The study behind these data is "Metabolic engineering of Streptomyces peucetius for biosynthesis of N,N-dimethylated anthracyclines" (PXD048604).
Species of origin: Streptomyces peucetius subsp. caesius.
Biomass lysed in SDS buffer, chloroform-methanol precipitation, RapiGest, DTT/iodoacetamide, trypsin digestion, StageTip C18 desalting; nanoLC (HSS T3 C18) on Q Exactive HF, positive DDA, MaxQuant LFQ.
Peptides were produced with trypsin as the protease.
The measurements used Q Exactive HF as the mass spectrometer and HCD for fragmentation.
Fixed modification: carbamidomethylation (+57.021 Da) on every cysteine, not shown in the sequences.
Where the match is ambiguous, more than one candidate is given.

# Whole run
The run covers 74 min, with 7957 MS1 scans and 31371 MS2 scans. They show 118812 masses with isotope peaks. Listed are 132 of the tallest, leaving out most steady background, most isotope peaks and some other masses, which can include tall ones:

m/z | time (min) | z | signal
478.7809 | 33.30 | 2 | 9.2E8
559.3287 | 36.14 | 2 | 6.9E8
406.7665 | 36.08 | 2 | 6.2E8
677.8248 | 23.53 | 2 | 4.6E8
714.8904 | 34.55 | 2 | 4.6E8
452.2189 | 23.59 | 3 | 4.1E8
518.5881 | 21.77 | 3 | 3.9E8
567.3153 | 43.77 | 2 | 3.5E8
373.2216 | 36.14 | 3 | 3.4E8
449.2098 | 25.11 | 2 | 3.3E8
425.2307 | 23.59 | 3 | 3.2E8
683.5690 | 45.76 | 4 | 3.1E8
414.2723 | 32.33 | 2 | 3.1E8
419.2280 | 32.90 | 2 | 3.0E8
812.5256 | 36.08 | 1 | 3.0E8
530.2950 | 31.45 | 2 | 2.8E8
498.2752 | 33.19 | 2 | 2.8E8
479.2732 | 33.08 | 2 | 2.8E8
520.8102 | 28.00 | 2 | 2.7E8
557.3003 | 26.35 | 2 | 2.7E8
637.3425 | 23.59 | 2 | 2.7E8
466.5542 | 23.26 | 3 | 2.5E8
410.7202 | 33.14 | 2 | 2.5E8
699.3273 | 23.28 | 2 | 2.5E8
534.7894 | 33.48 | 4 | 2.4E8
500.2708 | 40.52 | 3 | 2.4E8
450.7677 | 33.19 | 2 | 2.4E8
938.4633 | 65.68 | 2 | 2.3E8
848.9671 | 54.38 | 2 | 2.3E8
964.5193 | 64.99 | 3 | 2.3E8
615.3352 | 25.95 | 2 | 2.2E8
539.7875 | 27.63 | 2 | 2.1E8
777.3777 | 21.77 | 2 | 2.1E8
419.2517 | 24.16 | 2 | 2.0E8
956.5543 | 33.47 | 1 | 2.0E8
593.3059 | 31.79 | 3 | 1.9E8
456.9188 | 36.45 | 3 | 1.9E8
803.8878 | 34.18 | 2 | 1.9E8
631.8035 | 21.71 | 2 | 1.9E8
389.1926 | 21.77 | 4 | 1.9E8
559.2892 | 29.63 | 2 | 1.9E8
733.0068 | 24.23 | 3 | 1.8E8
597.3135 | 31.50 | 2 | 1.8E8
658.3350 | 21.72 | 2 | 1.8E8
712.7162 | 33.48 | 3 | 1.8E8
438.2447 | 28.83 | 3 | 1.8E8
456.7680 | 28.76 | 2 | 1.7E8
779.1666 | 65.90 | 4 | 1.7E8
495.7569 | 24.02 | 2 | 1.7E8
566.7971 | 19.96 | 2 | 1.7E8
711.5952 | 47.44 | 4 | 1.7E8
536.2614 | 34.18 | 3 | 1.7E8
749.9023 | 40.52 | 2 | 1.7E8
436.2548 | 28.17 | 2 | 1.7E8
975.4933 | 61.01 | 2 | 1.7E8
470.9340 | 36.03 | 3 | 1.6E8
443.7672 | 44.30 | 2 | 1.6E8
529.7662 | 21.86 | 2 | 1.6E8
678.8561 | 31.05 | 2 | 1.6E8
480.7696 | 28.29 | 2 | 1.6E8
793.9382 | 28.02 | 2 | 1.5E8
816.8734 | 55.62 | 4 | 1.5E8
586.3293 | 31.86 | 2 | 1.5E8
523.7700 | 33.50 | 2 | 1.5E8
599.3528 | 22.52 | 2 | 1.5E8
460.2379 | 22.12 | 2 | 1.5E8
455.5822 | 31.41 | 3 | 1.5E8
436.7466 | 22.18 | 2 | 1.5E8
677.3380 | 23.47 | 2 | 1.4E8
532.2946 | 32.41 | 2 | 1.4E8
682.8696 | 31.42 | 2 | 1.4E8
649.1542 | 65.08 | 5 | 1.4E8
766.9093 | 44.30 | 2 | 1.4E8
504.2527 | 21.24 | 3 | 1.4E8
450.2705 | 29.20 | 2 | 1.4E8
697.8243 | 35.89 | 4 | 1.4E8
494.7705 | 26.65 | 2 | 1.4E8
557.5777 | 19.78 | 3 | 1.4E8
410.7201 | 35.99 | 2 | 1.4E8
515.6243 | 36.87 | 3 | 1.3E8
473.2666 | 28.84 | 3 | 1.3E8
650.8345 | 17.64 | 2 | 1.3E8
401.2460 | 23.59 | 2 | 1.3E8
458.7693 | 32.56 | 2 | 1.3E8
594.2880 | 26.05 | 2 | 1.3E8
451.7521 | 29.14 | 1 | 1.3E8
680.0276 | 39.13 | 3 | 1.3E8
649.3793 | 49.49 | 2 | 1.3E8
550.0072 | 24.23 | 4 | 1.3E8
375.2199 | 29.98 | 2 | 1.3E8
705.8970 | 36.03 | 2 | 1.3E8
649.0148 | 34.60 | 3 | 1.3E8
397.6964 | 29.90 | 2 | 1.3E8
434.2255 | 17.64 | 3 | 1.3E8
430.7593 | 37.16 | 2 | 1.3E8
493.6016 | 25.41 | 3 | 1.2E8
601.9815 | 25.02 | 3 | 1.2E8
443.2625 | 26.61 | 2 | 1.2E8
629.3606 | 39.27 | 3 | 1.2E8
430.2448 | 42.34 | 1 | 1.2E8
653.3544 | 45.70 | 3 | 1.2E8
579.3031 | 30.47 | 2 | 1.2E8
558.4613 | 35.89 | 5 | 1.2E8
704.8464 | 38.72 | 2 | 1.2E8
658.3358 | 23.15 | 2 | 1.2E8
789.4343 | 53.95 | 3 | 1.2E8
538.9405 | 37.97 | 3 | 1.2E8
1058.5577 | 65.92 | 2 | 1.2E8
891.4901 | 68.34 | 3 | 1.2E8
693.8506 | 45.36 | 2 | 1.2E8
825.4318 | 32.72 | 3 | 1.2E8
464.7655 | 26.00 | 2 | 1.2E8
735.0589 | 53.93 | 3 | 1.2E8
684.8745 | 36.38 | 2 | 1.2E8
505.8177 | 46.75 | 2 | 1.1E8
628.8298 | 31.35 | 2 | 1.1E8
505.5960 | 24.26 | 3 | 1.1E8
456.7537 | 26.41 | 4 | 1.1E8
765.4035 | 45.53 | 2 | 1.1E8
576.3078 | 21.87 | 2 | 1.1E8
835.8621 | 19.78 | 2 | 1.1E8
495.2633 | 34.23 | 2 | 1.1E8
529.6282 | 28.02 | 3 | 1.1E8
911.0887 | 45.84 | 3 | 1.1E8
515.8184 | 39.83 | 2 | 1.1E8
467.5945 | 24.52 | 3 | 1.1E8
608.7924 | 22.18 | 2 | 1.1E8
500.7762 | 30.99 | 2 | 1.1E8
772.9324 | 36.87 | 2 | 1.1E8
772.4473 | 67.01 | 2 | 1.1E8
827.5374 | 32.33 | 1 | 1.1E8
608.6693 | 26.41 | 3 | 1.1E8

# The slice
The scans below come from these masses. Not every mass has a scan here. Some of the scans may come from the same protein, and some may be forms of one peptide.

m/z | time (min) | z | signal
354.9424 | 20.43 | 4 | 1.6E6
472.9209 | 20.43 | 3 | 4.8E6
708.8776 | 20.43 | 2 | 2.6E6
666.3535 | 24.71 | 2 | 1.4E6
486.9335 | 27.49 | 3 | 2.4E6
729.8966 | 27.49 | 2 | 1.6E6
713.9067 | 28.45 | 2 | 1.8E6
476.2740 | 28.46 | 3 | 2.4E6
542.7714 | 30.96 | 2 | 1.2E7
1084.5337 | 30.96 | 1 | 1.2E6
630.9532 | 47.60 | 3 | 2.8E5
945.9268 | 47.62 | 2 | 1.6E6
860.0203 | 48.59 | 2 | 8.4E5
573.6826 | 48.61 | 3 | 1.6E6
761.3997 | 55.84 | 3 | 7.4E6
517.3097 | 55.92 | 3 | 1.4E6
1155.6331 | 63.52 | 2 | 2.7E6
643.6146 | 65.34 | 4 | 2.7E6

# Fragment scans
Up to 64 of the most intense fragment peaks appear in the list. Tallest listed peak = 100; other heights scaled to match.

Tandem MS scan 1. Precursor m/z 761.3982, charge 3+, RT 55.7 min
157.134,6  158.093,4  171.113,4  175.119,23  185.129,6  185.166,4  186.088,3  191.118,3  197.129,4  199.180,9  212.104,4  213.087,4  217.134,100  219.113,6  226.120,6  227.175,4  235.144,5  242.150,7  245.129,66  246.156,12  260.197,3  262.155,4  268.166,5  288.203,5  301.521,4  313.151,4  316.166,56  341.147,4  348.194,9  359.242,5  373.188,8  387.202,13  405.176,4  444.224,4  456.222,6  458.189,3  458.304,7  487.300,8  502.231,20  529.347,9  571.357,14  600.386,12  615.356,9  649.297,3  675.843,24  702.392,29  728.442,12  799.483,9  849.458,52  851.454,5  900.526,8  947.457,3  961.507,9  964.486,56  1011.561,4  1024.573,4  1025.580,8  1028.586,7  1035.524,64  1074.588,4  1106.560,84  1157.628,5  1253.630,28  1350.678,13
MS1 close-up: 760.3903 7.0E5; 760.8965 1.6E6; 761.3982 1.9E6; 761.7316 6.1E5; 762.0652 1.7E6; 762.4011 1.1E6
Assigned peaks:
175.119  y1
288.203  y2
458.304  y4
529.347  y5
600.386  y6
728.442  y7
799.483  y8
900.526  y9
1028.586  y10
1157.628  y11
185.129  b2
348.194  b3
158.093  y1-17
1011.561  y10-17
157.134  a2
Best candidate: ALYVGVSSYNAEQTAQAAGLLR, 0.90
Further peaks fit a co-eluting peptide: GIPFAADFSQQIAR (2+, m/z 760.90): b2 171.113, y2 246.156, b3 268.166, y3 359.242, y4 487.300, y5 615.356, y6 702.392, y7 849.458, y8 964.486, y9 1035.524, y10 1106.560, y11 1253.630, y12 1350.678

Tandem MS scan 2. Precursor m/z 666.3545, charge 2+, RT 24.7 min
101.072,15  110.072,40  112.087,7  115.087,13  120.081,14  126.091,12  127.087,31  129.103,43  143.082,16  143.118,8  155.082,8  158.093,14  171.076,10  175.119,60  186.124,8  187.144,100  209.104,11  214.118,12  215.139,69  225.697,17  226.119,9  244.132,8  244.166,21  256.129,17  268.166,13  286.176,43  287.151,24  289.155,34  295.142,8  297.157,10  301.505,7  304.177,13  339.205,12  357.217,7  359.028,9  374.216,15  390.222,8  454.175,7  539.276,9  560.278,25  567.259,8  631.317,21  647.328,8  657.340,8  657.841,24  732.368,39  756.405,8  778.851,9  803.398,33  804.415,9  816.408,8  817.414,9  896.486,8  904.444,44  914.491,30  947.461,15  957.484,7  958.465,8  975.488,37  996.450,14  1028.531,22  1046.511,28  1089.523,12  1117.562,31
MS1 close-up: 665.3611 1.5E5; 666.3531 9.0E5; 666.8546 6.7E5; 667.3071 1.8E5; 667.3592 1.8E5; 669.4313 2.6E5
Assigned peaks:
175.119  y1
647.328  y5
914.491  y8
1028.531  y9
304.177  b2
158.093  y1-17
896.486  y8-18
287.151  b2-17
390.222  a3
657.340  prec-18(2+)
657.841  prec-17(2+)
268.166  int(PGL)
339.205  int(PGLA)
110.072  Imm-H
112.087  Imm-R-17
120.081  Imm-F
Best candidate: FRNPGLAHTYR, 0.80

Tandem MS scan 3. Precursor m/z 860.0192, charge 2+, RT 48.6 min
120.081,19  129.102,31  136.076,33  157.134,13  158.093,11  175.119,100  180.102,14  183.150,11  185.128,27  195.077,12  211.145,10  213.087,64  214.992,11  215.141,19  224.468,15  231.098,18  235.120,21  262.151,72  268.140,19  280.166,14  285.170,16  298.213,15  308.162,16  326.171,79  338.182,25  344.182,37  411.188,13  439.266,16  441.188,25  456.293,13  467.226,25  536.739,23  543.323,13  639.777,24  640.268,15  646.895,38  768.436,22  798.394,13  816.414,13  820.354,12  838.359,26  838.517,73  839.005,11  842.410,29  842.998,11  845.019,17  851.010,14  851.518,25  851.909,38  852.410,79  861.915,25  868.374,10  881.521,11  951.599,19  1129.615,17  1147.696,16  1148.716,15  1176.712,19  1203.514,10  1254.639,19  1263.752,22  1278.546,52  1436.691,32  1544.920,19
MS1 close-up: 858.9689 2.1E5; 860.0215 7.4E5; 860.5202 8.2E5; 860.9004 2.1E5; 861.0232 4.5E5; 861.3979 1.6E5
Assigned peaks:
175.119  y1
456.293  y4
543.323  y5
838.517  y8
951.599  y9
646.895  y12(2+)
185.128  b2
298.213  b3
768.436  b7
881.521  b8
1176.712  b11
1263.752  b12
1544.920  b15
158.093  y1-17
439.266  y4-17
1147.696  y11-17
157.134  a2
1148.716  a11
851.010  prec-18(2+)
851.518  prec-18(2+)+i
Best candidate: ALLEQGRIPVVSPIAR, 0.99

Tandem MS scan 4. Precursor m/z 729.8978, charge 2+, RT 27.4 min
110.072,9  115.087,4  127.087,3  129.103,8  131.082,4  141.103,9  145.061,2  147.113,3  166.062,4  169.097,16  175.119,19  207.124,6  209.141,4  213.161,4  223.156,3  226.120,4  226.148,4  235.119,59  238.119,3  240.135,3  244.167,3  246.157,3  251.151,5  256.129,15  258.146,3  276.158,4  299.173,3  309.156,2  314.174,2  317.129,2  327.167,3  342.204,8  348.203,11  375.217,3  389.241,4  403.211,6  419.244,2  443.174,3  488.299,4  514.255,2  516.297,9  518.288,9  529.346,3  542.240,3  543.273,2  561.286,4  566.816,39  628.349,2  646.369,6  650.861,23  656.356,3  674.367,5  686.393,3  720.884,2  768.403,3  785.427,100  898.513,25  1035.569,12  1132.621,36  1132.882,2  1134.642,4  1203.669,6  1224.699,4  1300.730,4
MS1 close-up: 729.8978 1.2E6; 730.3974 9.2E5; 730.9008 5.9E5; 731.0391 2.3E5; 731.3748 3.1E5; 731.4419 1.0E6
Assigned peaks:
175.119  y1
246.157  y2
785.427  y7
898.513  y8
1035.569  y9
518.288  y9(2+)
1132.621  y10
566.816  y10(2+)
1203.669  y11
650.861  y12(2+)
256.129  b3
327.167  b4
674.367  b7
768.403  y7-17
238.119  b3-18
309.156  b4-18
543.273  b6-18
656.356  b7-18
131.082  a2
299.173  a4
646.369  a7
720.884  prec-18(2+)
141.103  int(AP-28)
169.097  int(AP)
207.124  int(PH-28)
223.156  int(HL-28)
226.120  int(PQ)
235.119  int(PH)
240.135  int(APA)
251.151  int(HL)
258.146  int(SVA)
348.203  int(PHL)
403.211  int(PAPH)
419.244  int(APHL)
516.297  int(PAPHL)
110.072  Imm-H
Best candidate: SAPAPHLPQQSVAR, 0.99

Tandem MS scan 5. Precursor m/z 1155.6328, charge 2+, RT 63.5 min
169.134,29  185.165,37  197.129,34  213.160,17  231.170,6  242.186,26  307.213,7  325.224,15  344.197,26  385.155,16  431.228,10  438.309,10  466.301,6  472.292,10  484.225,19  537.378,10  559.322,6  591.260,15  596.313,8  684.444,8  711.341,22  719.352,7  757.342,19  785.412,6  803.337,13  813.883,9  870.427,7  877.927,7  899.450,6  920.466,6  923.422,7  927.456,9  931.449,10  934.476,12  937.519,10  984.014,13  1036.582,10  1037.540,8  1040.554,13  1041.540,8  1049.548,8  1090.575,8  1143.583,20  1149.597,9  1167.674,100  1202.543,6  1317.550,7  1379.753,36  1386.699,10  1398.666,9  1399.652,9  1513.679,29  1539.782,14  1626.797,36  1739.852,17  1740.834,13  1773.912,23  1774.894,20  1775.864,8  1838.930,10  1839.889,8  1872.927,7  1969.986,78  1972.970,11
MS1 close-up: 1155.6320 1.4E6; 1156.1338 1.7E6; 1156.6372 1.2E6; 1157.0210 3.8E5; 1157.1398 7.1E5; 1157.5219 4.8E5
Assigned peaks:
231.170  y2
1167.674  y11
1379.753  y13
1539.782  y14
1626.797  y15
1773.912  y16
1872.927  y17
1969.986  y18
1049.548  y19(2+)
213.160  b2
438.309  b4
537.378  b5
684.444  b6
1143.583  b10
927.456  b17(2+)
984.014  b18(2+)
1040.554  b19(2+)
185.165  a2
169.134  int(PV-28)
197.129  int(PV)
242.186  int(LK)
325.224  int(KPV)
344.197  int(PVF)
431.228  int(PVFS)
472.292  int(KPVF)
591.260  int(PVFSC)
596.313  int(PIRGGD)
Best candidate: VLKPVFSCPDPIRGGDDILVL, 0.99

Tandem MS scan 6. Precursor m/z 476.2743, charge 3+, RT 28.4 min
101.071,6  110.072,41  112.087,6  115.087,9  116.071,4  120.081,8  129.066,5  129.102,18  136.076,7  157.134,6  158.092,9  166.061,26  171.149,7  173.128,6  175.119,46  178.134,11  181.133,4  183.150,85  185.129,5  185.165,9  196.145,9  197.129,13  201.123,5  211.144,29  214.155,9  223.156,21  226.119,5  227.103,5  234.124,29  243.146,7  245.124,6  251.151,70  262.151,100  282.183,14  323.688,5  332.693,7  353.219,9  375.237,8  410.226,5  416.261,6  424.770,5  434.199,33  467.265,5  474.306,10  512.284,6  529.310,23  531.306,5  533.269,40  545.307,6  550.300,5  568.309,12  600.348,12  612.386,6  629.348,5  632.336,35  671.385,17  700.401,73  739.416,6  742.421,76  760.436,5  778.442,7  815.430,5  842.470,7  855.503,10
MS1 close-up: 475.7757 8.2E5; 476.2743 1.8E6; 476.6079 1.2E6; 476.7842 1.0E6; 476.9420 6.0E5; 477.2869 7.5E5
Assigned peaks:
175.119  y1
262.151  y2
434.199  y4
533.269  y5
632.336  y6
842.470  y8
158.092  y1-17
245.124  y2-17
467.265  b4-17
568.309  b5-17
332.693  b6-18(2+)
778.442  b7-17
101.071  a1
214.155  a2
112.087  Imm-R-17
Best candidate: QINKTPIVVGDSR, 0.99

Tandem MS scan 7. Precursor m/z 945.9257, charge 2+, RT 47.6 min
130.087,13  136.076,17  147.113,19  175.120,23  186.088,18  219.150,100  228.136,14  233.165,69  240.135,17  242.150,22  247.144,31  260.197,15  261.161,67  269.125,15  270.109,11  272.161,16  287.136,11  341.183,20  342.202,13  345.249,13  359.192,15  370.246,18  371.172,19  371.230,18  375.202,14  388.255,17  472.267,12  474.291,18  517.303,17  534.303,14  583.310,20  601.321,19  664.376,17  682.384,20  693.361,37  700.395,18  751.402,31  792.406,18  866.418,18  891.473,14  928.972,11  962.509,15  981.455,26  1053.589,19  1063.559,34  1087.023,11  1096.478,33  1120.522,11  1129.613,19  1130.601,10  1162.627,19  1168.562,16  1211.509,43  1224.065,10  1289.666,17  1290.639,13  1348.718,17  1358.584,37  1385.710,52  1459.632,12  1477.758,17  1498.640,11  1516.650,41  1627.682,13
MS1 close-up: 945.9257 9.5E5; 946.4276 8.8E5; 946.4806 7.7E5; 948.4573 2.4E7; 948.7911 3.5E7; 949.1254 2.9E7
Assigned peaks:
147.113  y1
260.197  y2
388.255  y3
517.303  y4
664.376  y5
751.402  y6
866.418  y7
981.455  y8
1096.478  y9
1211.509  y10
1358.584  y11
1459.632  y12
1516.650  y13
247.144  b2
375.202  b3
130.087  y1-17
370.246  y3-18
371.230  y3-17
1498.640  y13-18
1627.682  y14-17
219.150  a2
269.125  int(QGT-18)
287.136  int(QGT)
Best candidate: FVQGTFDDDDSFEQLK, 0.99

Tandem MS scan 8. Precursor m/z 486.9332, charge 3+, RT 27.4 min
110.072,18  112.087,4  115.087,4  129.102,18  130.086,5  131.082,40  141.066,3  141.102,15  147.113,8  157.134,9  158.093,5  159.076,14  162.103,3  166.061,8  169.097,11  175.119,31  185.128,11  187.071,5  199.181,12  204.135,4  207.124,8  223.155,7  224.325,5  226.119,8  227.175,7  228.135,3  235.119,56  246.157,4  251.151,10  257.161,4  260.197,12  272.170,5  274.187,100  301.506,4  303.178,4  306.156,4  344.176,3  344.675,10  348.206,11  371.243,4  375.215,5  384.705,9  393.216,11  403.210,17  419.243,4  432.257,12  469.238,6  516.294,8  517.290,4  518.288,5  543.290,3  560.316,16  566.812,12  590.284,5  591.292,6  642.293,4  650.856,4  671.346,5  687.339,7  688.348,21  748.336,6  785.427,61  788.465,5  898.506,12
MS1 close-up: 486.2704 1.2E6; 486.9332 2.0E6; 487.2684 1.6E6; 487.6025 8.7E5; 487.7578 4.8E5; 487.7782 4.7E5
The same neutral mass as scan 4, in a different charge state and at about the same time. Shared peaks include scan 4's y1, y2, y7, y8, y9(2+), y10(2+) and y12(2+).
Assigned peaks:
175.119  y1
246.157  y2
432.257  y4
560.316  y5
785.427  y7
393.216  y7(2+)
898.506  y8
518.288  y9(2+)
566.812  y10(2+)
650.856  y12(2+)
159.076  b2
158.093  y1-17
543.290  y5-17
671.346  y6-17
384.705  y7-17(2+)
141.066  b2-18
131.082  a2
228.135  a3
306.156  int(APH)
348.206  int(PHL)
403.210  int(PAPH)
419.243  int(APHL)
516.294  int(PAPHL)
110.072  Imm-H
112.087  Imm-R-17
Best candidate: SAPAPHLPQQSVAR, 0.99

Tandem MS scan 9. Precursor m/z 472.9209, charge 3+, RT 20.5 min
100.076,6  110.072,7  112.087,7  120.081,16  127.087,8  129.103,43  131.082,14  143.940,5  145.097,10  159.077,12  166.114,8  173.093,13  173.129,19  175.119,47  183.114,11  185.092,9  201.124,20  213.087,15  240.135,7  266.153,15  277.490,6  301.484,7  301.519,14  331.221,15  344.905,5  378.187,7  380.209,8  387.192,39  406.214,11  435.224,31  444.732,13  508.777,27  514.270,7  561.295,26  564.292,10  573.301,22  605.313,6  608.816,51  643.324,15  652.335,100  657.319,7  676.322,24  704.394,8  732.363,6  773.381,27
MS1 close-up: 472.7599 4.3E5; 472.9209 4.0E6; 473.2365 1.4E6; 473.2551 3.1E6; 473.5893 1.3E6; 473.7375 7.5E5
Assigned peaks:
175.119  y1
331.221  y2
166.114  y2(2+)
266.153  y4(2+)
380.209  y6(2+)
444.732  y7(2+)
508.777  y8(2+)
573.301  y9(2+)
608.816  y10(2+)
406.214  y10(3+)
652.335  y11(2+)
435.224  y11(3+)
201.124  b2
514.270  y4-17
643.324  y5-17
564.292  y9-18(2+)
183.114  b2-18
173.129  a2
131.082  int(SA-28)
159.077  int(SA)
112.087  Imm-R-17
Best candidate: ISAEKEVEAERR, 0.99

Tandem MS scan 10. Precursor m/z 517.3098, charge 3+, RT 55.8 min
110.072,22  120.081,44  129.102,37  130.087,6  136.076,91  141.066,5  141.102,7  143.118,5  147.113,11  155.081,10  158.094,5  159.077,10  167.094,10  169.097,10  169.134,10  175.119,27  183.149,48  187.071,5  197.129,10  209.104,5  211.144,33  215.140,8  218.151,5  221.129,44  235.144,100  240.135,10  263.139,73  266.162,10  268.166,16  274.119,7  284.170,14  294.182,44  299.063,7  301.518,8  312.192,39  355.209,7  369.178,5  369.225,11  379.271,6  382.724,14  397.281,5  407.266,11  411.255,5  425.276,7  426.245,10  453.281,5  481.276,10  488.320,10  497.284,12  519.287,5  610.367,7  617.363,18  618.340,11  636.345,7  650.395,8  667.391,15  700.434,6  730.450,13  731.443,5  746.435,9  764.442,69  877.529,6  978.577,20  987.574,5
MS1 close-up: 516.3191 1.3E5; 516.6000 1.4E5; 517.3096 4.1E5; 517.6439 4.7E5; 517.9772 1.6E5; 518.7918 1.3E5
Assigned peaks:
147.113  y1
284.170  y2
355.209  y3
426.245  y4
497.284  y5
610.367  y6
667.391  y7
764.442  y8
382.724  y8(2+)
877.529  y9
978.577  y10
263.139  b2
129.102  y1-18
130.087  y1-17
266.162  y2-18
481.276  y10-17(2+)
235.144  a2
155.081  int(PG)
169.134  int(VP-28)
183.149  int(PL-28)
197.129  int(VP)
209.104  int(AH)
211.144  int(PL)
215.140  int(LT)
268.166  int(LPG)
294.182  int(PLT-18)
312.192  int(PLT)
425.276  int(PLTL)
110.072  Imm-H
136.076  Imm-Y
Best candidate: VYVPLTLPGLAAAHK, 0.99
From: Uncharacterized protein (OGH68_13630, A0ABY6I605)

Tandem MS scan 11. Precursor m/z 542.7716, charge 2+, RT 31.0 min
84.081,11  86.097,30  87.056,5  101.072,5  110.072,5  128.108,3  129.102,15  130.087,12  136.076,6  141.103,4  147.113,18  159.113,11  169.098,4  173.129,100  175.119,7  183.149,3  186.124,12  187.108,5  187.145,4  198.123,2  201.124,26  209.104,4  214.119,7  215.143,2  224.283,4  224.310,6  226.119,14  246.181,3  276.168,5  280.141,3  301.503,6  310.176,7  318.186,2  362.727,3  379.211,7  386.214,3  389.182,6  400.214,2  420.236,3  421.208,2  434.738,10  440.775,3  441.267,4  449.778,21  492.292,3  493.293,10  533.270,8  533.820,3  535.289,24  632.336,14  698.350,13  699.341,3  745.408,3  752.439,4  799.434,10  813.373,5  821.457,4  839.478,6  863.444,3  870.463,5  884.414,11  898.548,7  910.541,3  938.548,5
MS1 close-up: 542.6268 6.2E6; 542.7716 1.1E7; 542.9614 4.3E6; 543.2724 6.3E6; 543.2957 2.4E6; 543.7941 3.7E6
Assigned peaks:
147.113  y1
310.176  y2
535.289  y4
698.350  y5
813.373  y6
884.414  y7
201.124  b2
129.102  y1-18
130.087  y1-17
421.208  y3-17
173.129  a2
198.123  int(PQ-28)
226.119  int(PQ)
389.182  int(YPQ)
84.081  Imm-K-17
86.097  Imm-L/I
101.072  Imm-Q
136.076  Imm-Y
Best candidate: SLADYPQYK, 0.99
Further peaks fit a co-eluting peptide: HAAVLSSGGTIVQETR (3+, m/z 542.63): y1 175.119, b2 209.104, y2 276.168, b3 280.141, b4 379.211, b5 492.292, y4 533.270, y5 632.336

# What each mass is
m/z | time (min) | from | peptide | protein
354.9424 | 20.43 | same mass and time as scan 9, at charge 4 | ISAEKEVEAERR | -
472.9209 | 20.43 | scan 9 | ISAEKEVEAERR | -
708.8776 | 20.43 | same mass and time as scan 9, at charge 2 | ISAEKEVEAERR | -
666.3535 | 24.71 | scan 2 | FRNPGLAHTYR (uncertain) | -
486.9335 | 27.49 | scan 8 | SAPAPHLPQQSVAR | -
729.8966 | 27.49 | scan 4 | SAPAPHLPQQSVAR | -
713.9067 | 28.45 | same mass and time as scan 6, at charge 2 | QINKTPIVVGDSR | -
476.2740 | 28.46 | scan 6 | QINKTPIVVGDSR | -
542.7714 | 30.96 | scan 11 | SLADYPQYK | -
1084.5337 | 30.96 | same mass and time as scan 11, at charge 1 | SLADYPQYK | -
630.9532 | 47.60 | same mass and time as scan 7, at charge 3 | FVQGTFDDDDSFEQLK | -
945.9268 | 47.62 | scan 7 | FVQGTFDDDDSFEQLK | -
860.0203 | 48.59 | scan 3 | ALLEQGRIPVVSPIAR | -
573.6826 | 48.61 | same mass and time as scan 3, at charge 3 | ALLEQGRIPVVSPIAR | -
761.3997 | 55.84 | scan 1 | ALYVGVSSYNAEQTAQAAGLLR | -
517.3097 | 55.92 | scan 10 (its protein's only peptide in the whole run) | VYVPLTLPGLAAAHK | Uncharacterized protein (A0ABY6I605) (rests on one peptide)
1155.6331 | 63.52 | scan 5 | VLKPVFSCPDPIRGGDDILVL | -
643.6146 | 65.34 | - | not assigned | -